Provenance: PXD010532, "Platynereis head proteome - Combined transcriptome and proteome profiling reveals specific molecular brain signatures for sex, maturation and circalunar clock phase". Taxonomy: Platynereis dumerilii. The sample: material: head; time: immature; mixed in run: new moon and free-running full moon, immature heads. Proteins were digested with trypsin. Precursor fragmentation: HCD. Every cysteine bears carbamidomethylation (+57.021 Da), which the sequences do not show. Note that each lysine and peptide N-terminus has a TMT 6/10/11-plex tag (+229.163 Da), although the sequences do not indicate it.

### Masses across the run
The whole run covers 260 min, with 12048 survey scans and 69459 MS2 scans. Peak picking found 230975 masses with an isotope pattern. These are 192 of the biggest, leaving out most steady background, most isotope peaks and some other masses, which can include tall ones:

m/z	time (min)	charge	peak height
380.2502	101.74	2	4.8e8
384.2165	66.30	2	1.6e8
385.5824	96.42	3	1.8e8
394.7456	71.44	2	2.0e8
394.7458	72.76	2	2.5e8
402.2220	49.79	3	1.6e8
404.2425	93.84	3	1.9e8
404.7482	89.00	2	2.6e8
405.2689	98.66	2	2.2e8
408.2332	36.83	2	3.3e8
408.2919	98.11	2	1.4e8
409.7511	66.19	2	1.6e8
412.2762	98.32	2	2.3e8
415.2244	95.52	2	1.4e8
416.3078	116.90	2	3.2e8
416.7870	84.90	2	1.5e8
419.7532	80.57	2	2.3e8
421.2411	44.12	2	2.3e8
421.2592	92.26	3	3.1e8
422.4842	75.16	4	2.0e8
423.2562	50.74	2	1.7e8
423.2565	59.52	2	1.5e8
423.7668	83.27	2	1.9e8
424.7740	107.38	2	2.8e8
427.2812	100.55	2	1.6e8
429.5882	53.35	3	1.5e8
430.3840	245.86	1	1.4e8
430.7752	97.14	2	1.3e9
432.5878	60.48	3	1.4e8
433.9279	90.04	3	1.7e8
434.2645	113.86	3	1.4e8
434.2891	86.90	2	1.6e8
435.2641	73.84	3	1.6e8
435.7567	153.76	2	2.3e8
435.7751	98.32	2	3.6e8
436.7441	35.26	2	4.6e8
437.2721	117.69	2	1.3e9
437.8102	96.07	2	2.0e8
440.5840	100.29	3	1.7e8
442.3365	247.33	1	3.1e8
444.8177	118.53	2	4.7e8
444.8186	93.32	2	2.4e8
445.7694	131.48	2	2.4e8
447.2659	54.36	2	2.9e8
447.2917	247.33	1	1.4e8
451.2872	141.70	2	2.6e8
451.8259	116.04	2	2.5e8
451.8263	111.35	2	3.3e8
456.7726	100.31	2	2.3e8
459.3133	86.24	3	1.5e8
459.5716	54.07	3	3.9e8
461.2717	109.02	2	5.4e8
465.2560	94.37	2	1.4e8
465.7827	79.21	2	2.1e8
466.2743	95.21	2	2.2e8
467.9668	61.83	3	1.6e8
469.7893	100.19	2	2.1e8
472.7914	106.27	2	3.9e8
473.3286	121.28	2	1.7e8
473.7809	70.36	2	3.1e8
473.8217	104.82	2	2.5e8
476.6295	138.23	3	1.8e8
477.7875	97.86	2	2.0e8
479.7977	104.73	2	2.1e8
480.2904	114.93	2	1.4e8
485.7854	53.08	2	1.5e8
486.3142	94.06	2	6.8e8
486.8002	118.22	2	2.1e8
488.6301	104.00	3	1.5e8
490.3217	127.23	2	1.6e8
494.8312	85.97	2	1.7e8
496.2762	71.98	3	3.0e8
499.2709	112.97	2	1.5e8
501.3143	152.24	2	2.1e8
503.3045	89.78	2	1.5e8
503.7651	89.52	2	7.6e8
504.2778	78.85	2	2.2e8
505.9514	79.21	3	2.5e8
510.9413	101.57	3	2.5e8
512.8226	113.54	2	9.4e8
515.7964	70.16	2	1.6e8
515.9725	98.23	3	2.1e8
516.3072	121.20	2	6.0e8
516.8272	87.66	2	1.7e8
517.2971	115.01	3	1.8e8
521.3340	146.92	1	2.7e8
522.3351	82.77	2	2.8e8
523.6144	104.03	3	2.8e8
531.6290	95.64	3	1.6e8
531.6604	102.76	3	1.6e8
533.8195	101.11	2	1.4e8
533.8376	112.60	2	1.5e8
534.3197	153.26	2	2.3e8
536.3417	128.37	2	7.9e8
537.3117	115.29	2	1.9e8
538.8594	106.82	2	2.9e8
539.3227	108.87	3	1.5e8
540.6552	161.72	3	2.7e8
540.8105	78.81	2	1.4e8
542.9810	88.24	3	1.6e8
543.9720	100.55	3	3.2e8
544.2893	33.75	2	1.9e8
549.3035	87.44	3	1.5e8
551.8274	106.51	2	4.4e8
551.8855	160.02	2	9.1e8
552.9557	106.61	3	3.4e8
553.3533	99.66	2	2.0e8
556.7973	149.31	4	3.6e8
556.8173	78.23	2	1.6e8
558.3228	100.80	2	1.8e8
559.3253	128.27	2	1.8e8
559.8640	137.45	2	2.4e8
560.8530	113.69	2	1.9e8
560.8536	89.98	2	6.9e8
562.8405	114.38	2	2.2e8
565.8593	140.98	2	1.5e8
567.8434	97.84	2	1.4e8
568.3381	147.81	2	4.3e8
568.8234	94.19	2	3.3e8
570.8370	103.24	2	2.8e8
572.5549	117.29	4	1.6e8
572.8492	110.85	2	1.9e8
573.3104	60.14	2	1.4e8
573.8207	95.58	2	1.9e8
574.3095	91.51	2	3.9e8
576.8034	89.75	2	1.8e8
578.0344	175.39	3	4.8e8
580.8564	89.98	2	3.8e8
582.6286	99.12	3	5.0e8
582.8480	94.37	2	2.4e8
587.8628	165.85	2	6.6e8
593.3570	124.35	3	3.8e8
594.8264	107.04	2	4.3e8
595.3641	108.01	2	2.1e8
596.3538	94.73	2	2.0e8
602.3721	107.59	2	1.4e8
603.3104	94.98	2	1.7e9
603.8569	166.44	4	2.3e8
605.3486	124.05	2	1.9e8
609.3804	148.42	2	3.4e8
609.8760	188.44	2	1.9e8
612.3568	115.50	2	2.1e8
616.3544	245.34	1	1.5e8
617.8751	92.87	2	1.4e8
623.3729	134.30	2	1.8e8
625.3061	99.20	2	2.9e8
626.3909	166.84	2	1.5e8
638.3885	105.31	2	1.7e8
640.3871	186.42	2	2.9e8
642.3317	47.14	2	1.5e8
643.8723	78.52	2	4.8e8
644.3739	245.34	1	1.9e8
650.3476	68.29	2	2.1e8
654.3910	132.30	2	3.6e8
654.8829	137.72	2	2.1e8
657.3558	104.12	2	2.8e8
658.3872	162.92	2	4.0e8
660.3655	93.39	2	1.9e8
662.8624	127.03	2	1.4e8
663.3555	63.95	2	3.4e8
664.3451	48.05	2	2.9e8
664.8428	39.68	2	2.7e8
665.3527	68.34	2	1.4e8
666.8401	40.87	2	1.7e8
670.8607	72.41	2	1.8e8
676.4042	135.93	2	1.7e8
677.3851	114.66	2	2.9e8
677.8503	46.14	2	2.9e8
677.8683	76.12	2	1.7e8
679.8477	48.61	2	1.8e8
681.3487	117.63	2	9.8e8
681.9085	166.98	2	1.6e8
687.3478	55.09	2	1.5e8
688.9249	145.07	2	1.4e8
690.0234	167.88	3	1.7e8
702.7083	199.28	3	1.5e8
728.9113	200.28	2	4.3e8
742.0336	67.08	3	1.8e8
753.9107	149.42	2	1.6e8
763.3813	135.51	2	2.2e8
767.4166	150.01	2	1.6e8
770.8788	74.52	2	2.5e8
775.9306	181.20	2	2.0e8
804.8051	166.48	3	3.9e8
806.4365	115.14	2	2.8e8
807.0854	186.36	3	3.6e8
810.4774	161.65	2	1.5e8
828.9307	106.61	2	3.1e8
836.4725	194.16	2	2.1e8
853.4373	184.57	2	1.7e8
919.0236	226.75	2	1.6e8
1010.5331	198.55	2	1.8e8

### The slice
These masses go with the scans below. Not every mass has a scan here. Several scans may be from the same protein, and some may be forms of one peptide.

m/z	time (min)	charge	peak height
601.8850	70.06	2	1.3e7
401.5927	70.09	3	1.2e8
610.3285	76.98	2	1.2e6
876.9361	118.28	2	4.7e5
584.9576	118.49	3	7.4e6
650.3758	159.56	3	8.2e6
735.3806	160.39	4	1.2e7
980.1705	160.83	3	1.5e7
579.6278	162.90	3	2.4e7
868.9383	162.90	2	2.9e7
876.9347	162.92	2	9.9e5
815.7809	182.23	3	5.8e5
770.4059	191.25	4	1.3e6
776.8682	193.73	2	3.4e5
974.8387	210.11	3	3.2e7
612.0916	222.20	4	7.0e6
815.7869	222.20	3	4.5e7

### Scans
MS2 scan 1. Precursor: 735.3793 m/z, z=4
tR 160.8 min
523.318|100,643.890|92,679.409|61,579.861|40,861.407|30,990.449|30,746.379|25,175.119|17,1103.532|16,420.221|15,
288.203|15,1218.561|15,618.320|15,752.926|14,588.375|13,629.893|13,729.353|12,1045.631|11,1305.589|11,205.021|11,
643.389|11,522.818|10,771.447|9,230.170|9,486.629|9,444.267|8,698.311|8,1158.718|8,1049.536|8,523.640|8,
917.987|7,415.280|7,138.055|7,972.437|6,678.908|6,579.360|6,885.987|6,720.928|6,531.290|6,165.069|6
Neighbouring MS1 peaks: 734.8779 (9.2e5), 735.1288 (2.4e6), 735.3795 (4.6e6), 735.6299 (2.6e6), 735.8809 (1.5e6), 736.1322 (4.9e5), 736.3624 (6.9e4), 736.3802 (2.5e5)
Match: KLETDIQAM[Oxidation]QSDLEDQSNELR with an M+1 precursor [99%]
From: Myosin (A0A023PPQ5, Platynereis dumerilii)
Peak labels:
523.32 b5 2+
643.89 b7 2+
679.41 b8 2+
579.86 b6 2+
861.41 y7
990.45 y8
746.38 y6
175.12 y1
1103.53 y9
288.20 y2
1218.56 y10
618.32 y5
752.93 b9 2+
729.35 y6-NH3
1045.63 b5
1305.59 y11
230.17 intact tag
1158.72 b6
917.99 b12 2+
415.28 b3 2+
972.44 y8-H2O
531.29 y4

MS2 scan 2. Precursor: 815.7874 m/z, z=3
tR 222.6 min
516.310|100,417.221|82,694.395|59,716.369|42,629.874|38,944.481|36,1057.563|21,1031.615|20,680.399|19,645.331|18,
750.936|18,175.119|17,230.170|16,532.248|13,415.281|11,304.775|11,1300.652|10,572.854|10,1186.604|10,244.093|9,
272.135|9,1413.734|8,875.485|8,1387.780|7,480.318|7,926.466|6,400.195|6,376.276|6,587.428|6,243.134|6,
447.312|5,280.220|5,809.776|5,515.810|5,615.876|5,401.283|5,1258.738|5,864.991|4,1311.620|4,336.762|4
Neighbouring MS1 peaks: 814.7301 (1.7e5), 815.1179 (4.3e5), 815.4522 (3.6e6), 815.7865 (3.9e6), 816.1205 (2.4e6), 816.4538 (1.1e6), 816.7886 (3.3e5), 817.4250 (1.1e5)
Match: KLESDINELEVALDGANR with an M+1 precursor [99%]
From: Myosin (A0A023PPQ5, Platynereis dumerilii)
Peak labels:
516.31 b5 2+
417.22 y4
694.40 b8 2+
716.37 y7
629.87 b7 2+
944.48 y9
1057.56 y10
1031.62 b5
645.33 y6
750.94 b9 2+
175.12 y1
230.17 intact tag
532.25 y5
415.28 b3 2+
1300.65 y12
572.85 b6 2+
1186.60 y11
244.09 int. NE
272.14 y2-NH3
1413.73 y13
1387.78 b8
926.47 y9-H2O
400.20 y4-NH3
587.43 b1
243.13 int. LE
809.78 precursor-NH3 3+
1258.74 b7
864.99 b11 2+

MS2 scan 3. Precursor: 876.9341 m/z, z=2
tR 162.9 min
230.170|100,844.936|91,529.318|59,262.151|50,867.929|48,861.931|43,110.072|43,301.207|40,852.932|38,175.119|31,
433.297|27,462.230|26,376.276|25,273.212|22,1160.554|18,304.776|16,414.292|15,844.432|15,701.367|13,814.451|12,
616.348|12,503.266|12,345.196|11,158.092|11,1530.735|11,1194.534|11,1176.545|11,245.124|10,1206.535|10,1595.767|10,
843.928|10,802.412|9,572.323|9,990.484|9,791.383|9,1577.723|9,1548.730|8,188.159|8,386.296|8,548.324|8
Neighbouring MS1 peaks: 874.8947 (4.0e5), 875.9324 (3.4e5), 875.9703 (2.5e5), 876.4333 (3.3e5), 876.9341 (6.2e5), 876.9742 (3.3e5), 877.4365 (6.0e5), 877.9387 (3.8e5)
Match: ALDSM[Oxidation]QASLEAESR [99%]
From: Myosin (A0A023PPQ5, Platynereis dumerilii)
Peak labels:
230.17 intact tag
844.94 precursor-CH4SO 2+
529.32 b3
262.15 y2
867.93 precursor-H2O 2+
301.21 b1
175.12 y1
462.23 y4
273.21 a1
1160.55 y11-CH4SO
414.29 b2
616.35 b4
158.09 y1-NH3
245.12 y2-NH3
1206.54 y11-H2O
990.48 y9
791.38 y7
386.30 a2

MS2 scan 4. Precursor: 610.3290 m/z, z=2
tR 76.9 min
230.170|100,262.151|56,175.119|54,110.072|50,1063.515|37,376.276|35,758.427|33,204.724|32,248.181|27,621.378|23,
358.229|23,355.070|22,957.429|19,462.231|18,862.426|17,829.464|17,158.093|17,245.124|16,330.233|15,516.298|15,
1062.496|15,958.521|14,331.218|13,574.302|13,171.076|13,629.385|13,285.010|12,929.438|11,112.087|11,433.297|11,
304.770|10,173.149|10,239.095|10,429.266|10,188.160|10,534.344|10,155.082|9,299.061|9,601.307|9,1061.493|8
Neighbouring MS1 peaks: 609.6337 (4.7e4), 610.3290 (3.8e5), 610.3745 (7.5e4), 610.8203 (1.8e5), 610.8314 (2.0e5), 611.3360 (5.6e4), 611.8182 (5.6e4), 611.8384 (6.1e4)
Compared with scan 3, this peptide measures about 533.21 Da lighter. Shared peaks include that scan's y1, y2 and y4.
Match: QASLEAESR [99%]
From: Myosin (A0A023PPQ5, Platynereis dumerilii)
Peak labels:
230.17 intact tag
262.15 y2
175.12 y1
758.43 b5
358.23 b1
462.23 y4
862.43 y8
829.46 b6
158.09 y1-NH3
245.12 y2-NH3
330.23 a1
516.30 b3
629.39 b4
112.09 imm. R-NH3
429.27 b2

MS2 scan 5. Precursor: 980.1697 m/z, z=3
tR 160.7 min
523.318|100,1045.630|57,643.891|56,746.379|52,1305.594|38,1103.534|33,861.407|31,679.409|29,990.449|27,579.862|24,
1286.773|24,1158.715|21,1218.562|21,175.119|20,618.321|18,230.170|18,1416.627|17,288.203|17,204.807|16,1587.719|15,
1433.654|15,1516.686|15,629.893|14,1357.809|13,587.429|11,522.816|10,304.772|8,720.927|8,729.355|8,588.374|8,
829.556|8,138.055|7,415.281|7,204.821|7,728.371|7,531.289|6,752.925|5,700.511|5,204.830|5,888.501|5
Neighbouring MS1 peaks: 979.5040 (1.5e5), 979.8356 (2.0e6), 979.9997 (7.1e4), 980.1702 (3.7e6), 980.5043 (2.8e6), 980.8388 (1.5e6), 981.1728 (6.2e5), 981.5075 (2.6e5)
Match: KLETDIQAM[Oxidation]QSDLEDQSNELR with an M+1 precursor [99%]
From: Myosin (A0A023PPQ5, Platynereis dumerilii)
Peak labels:
523.32 b5 2+
1045.63 b5
643.89 b7 2+
746.38 y6
1305.59 y11
1103.53 y9
861.41 y7
679.41 b8 2+
990.45 y8
579.86 b6 2+
1286.77 b7
1158.72 b6
1218.56 y10
175.12 y1
618.32 y5
230.17 intact tag
1416.63 y12-NH3
288.20 y2
1587.72 y14-CH4SO
1433.65 y12
1516.69 y13-CH4SO
1357.81 b8
587.43 b1
729.36 y6-NH3
829.56 b3
415.28 b3 2+
728.37 y6-H2O
531.29 y4
752.93 b9 2+
700.51 b2

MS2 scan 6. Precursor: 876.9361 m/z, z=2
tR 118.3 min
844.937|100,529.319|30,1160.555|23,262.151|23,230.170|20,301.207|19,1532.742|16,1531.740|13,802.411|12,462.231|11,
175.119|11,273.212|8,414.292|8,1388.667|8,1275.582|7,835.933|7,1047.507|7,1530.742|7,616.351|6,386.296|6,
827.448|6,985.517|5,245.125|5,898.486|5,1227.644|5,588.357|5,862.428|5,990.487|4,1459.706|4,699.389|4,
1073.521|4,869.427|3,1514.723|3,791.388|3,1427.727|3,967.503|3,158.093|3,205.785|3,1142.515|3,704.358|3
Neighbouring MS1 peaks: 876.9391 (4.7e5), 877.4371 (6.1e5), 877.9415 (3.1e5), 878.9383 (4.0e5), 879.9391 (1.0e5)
The same precursor as scan 3, but 45 min earlier. The peaks in common include that scan's b2, b3, b4, y1, y2, y4, y7 and y9.
Match: ALDSM[Oxidation]QASLEAESR [99%]
From: Myosin (A0A023PPQ5, Platynereis dumerilii)
Peak labels:
844.94 precursor-CH4SO 2+
529.32 b3
1160.56 y11-CH4SO
262.15 y2
230.17 intact tag
301.21 b1
462.23 y4
175.12 y1
273.21 a1
414.29 b2
1388.67 y13-CH4SO
1275.58 y12-CH4SO
616.35 b4
386.30 a2
827.45 b6-CH4SO
985.52 b8-CH4SO
245.13 y2-NH3
898.49 b7-CH4SO
1227.64 b10-CH4SO
588.36 a4
862.43 y8
990.49 y9
699.39 b5-CH4SO
1073.52 y10-CH4SO
791.39 y7
1427.73 b12-CH4SO
158.09 y1-NH3
704.36 y6

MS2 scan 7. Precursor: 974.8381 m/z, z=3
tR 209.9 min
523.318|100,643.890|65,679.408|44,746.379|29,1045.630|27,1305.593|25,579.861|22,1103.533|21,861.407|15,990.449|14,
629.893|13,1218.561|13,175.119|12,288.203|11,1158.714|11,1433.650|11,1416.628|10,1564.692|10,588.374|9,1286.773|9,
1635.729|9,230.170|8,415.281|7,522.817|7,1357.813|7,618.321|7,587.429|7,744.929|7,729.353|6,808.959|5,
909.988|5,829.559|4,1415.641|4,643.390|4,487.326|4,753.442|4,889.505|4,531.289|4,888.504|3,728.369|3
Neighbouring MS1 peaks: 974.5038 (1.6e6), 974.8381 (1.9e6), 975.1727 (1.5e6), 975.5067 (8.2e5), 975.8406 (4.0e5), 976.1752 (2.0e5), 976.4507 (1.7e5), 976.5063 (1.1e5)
Match: KLETDIQAMQSDLEDQSNELR with an M+1 precursor [99%]
From: Myosin (A0A023PPQ5, Platynereis dumerilii)
Peak labels:
523.32 b5 2+
643.89 b7 2+
679.41 b8 2+
746.38 y6
1045.63 b5
1305.59 y11
579.86 b6 2+
1103.53 y9
861.41 y7
990.45 y8
1218.56 y10
175.12 y1
288.20 y2
1158.71 b6
1433.65 y12
1416.63 y12-NH3
1564.69 y13
1286.77 b7
1635.73 y14
230.17 intact tag
415.28 b3 2+
1357.81 b8
618.32 y5
587.43 b1
744.93 b9 2+
729.35 y6-NH3
808.96 b10 2+
909.99 b12 2+
829.56 b3
1415.64 y12-H2O
531.29 y4
728.37 y6-H2O

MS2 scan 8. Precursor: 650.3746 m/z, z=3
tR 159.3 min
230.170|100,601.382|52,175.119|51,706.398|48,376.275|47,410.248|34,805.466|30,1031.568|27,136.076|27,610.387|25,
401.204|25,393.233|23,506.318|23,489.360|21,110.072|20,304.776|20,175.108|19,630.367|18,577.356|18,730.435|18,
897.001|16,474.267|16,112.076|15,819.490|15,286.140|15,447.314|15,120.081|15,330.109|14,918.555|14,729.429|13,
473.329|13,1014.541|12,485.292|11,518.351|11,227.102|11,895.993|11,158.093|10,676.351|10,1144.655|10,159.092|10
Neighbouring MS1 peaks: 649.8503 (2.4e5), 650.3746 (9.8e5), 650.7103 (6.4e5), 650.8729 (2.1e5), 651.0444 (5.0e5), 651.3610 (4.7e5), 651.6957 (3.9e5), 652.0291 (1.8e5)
Match: VSELSTANASLQAAK with an M+1 precursor [40%] or VSELSTANASLQ[Deamidated]AAK [5%]
From: Myosin (A0A023PPQ5, Platynereis dumerilii), if the peptide is right
Peak labels, taking the likeliest candidate:
230.17 intact tag
376.28 y1
1031.57 b8
447.31 y2
1014.54 b8-NH3
518.35 y3

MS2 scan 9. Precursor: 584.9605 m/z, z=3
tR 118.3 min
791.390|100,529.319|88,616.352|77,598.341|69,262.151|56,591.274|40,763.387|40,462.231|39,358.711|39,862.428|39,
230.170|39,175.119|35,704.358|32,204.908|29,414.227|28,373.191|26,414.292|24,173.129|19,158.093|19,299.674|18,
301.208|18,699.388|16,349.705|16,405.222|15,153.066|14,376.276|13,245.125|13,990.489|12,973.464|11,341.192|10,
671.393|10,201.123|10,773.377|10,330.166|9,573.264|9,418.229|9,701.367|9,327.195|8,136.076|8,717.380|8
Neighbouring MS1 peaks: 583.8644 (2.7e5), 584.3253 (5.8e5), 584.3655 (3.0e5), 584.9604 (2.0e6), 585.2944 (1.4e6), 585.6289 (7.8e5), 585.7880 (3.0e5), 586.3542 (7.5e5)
Same neutral mass as scan 6, at another charge and at about the same time. Shared peaks include that scan's b4, y1, y2, y4, y6, y7, y8 and y9.
Match: ALDSM[Oxidation]QASLEAESR [99%]
From: Myosin (A0A023PPQ5, Platynereis dumerilii)
Peak labels:
791.39 y7
529.32 b3
616.35 b4
598.34 b4-H2O
262.15 y2
591.27 y5
763.39 b5
462.23 y4
862.43 y8
230.17 intact tag
175.12 y1
704.36 y6
414.29 b2
173.13 int. SL-CO
158.09 y1-NH3
301.21 b1
699.39 b5-CH4SO
245.13 y2-NH3
990.49 y9
973.46 y9-NH3
201.12 int. SL
773.38 y7-H2O
330.17 int. SLE
573.26 y5-H2O

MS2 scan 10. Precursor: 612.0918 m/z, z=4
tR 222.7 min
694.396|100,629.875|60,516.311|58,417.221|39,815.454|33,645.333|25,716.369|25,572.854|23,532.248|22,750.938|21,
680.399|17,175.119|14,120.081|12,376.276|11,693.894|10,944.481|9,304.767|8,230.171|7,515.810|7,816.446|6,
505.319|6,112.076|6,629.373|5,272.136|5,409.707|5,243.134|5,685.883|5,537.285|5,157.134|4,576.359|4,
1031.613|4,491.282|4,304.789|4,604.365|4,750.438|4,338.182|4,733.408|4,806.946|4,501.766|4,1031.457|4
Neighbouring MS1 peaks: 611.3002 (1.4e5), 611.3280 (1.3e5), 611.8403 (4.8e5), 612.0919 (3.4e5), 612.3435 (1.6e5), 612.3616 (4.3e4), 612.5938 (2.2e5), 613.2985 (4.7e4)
Match: KLESDINELEVALDGANR with an M+1 precursor [99%]
From: Myosin (A0A023PPQ5, Platynereis dumerilii)
Peak labels:
694.40 b8 2+
629.88 b7 2+
516.31 b5 2+
417.22 y4
815.45 b10 2+
645.33 y6
716.37 y7
572.85 b6 2+
532.25 y5
750.94 b9 2+
175.12 y1
944.48 y9
230.17 intact tag
272.14 y2-NH3
243.13 int. LE
685.88 b8-NH3 2+
1031.61 b5
806.95 b10-NH3 2+

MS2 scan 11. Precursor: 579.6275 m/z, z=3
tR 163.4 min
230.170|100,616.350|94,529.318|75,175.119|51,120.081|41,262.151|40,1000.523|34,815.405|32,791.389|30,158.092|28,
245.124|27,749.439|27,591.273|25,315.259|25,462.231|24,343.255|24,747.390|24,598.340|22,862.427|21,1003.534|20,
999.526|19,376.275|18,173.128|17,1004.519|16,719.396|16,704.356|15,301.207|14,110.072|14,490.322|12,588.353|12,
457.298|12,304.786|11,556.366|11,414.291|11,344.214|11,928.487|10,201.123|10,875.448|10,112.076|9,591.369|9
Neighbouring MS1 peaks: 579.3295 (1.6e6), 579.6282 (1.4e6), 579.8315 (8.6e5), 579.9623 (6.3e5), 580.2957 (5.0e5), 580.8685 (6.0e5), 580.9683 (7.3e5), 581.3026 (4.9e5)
Relative to scan 3, the neutral mass is about 15.99 Da lighter. Shared peaks include that scan's b1, b2, b3, b4, y1, y2, y4 and y7.
Match: ALDSMQASLEAESR [99%]
From: Myosin (A0A023PPQ5, Platynereis dumerilii)
Peak labels:
230.17 intact tag
616.35 b4
529.32 b3
175.12 y1
262.15 y2
791.39 y7
158.09 y1-NH3
245.12 y2-NH3
591.27 y5
462.23 y4
747.39 b5
598.34 b4-H2O
862.43 y8
173.13 int. SL-CO
719.40 a5
704.36 y6
301.21 b1
588.35 a4
414.29 b2
201.12 int. SL
875.45 b6

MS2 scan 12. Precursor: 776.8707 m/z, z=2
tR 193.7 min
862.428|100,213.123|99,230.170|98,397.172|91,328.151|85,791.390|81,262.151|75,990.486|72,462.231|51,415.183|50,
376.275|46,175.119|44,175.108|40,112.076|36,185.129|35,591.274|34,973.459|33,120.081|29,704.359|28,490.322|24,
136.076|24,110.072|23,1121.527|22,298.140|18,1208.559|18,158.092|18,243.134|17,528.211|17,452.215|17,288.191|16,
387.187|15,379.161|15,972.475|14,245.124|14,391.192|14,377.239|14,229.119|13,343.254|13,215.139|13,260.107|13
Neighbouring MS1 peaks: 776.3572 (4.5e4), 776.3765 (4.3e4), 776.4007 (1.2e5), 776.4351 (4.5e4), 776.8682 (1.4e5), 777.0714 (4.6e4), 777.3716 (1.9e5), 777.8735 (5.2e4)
Against scan 11, the neutral mass is about 184.13 Da lighter. Recurring here: that scan's y1, y2, y4, y5, y6, y7 and y8.
Match: DSMQASLEAESR [90%]
From: Myosin (A0A023PPQ5, Platynereis dumerilii)
Peak labels:
862.43 y8
230.17 intact tag
791.39 y7
262.15 y2
990.49 y9
462.23 y4
175.12 y1
591.27 y5
973.46 y9-NH3
704.36 y6
1121.53 y10
1208.56 y11
158.09 y1-NH3
243.13 int. LE
972.48 y9-H2O
245.12 y2-NH3
391.19 y3
215.14 int. LE-CO
260.11 int. MQ

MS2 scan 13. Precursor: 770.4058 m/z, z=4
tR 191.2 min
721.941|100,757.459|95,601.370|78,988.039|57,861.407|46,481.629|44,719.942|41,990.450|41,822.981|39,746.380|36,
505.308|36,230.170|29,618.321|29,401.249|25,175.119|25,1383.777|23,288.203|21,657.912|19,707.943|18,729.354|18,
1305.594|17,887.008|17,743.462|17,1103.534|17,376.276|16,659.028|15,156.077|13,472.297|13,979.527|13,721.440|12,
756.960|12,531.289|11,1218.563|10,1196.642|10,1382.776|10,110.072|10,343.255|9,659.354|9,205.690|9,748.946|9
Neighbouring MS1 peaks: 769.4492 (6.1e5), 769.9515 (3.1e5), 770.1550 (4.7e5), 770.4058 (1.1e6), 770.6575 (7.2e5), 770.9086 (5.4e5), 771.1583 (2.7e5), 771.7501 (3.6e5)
Match: RKLETDIQAMQSDLEDQSNELR with an M+1 precursor [99%]
From: Myosin (A0A023PPQ5, Platynereis dumerilii)
Peak labels:
721.94 b8 2+
757.46 b9 2+
601.37 b6 2+
988.04 b13 2+
861.41 y7
481.63 b8 3+
990.45 y8
822.98 b10 2+
746.38 y6
505.31 b9 3+
230.17 intact tag
618.32 y5
401.25 b6 3+
175.12 y1
288.20 y2
657.91 b7 2+
729.35 y6-NH3
1305.59 y11
887.01 b11 2+
1103.53 y9
659.03 b13 3+
979.53 b13-NH3 2+
531.29 y4
1218.56 y10
748.95 b9-NH3 2+

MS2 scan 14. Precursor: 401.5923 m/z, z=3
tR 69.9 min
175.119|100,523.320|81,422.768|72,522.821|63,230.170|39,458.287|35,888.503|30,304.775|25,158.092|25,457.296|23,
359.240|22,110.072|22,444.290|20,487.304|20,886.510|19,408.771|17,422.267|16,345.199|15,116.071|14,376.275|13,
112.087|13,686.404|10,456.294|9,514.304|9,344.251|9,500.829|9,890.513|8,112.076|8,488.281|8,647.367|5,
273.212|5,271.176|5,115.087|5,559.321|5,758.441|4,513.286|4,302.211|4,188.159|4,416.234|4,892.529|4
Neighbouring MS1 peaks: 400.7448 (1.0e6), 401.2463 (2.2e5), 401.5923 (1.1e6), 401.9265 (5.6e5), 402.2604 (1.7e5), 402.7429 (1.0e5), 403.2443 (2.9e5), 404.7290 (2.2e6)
Match: GKAEALR [99%]
From: Myosin (A0A023PPQ5, Platynereis dumerilii)
Peak labels:
175.12 y1
422.77 b4 2+
230.17 intact tag
458.29 b5 2+
158.09 y1-NH3
359.24 y3
112.09 imm. R-NH3
488.28 y4
271.18 y2-NH3
559.32 y5

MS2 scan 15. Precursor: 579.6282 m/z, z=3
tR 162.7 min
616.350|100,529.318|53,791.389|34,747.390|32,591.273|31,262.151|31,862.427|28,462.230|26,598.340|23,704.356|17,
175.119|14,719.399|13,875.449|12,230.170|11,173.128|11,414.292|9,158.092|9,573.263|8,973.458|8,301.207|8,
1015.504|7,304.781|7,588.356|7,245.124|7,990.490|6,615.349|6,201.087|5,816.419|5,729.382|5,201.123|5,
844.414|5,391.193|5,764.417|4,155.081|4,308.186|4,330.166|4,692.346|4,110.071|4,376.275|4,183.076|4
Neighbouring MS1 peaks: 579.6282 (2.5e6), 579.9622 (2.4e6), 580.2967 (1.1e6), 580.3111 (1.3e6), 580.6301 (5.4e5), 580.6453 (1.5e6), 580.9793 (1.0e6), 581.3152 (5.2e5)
Same precursor as scan 11. The peaks in common include that scan's b6, y1, y2, y4, y5, y6, y7 and y8.
Match: ALDSMQASLEAESR [99%]
From: Myosin (A0A023PPQ5, Platynereis dumerilii)
Peak labels:
616.35 b4
529.32 b3
791.39 y7
747.39 b5
591.27 y5
262.15 y2
862.43 y8
462.23 y4
598.34 b4-H2O
704.36 y6
175.12 y1
719.40 a5
875.45 b6
230.17 intact tag
173.13 int. SL-CO
414.29 b2
158.09 y1-NH3
573.26 y5-H2O
973.46 y9-NH3
301.21 b1
1015.50 b8-H2O
588.36 a4
245.12 y2-NH3
990.49 y9
201.09 int. EA
729.38 b5-H2O
201.12 int. SL
844.41 y8-H2O
391.19 y3
330.17 int. SLE
183.08 int. EA-H2O

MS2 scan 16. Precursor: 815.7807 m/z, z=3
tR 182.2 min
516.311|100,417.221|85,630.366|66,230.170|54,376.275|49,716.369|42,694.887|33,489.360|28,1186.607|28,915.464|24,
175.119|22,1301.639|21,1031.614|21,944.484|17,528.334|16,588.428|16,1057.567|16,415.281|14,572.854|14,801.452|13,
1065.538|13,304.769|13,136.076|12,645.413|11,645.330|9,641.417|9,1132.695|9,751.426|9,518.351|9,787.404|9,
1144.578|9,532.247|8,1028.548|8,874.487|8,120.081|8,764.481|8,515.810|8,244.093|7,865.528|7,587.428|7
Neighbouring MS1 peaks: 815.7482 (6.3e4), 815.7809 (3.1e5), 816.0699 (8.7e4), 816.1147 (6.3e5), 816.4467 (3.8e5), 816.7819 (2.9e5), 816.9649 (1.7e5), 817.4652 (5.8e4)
Match: KLESDIN[Deamidated]ELEVALDGANR [99%]
From: Myosin (A0A023PPQ5, Platynereis dumerilii)
Peak labels:
516.31 b5 2+
417.22 y4
630.37 b7 2+
230.17 intact tag
716.37 y7
694.89 b8 2+
1186.61 y11
175.12 y1
1301.64 y12
1031.61 b5
944.48 y9
1057.57 y10
415.28 b3 2+
572.85 b6 2+
645.33 y6
751.43 b9 2+
532.25 y5
244.09 int. DGA
587.43 b1

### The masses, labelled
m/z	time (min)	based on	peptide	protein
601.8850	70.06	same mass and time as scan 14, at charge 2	GKAEALR	Myosin (A0A023PPQ5)
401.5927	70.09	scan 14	GKAEALR	Myosin (A0A023PPQ5)
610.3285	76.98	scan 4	QASLEAESR	Myosin (A0A023PPQ5)
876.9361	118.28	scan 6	ALDSM[Oxidation]QASLEAESR	Myosin (A0A023PPQ5)
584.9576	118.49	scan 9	ALDSM[Oxidation]QASLEAESR	Myosin (A0A023PPQ5)
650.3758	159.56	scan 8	VSELSTANASLQAAK with an M+1 precursor (only a guess)	Myosin (A0A023PPQ5), if the peptide is right
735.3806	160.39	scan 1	KLETDIQAM[Oxidation]QSDLEDQSNELR with an M+1 precursor	Myosin (A0A023PPQ5)
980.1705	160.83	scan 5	KLETDIQAM[Oxidation]QSDLEDQSNELR with an M+1 precursor	Myosin (A0A023PPQ5)
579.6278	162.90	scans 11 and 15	ALDSMQASLEAESR	Myosin (A0A023PPQ5)
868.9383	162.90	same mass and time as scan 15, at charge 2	ALDSMQASLEAESR	Myosin (A0A023PPQ5)
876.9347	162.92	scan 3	ALDSM[Oxidation]QASLEAESR	Myosin (A0A023PPQ5)
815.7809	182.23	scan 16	KLESDIN[Deamidated]ELEVALDGANR	Myosin (A0A023PPQ5)
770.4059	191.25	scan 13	RKLETDIQAMQSDLEDQSNELR with an M+1 precursor	Myosin (A0A023PPQ5)
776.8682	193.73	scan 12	DSMQASLEAESR	Myosin (A0A023PPQ5)
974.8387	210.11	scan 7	KLETDIQAMQSDLEDQSNELR with an M+1 precursor	Myosin (A0A023PPQ5)
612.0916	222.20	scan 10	KLESDINELEVALDGANR with an M+1 precursor	Myosin (A0A023PPQ5)
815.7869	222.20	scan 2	KLESDINELEVALDGANR with an M+1 precursor	Myosin (A0A023PPQ5)

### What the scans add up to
- Scans 1, 2, 3, 4, 5, 6, 7, 9, 10, 11, 12, 13, 14, 15 and 16: 7 peptides of Myosin (A0A023PPQ5, Platynereis dumerilii). These scans cover residues 1593-1613, 1617-1634 and 1728-1749 of its 1952 residues. Scan 8 may belong here too.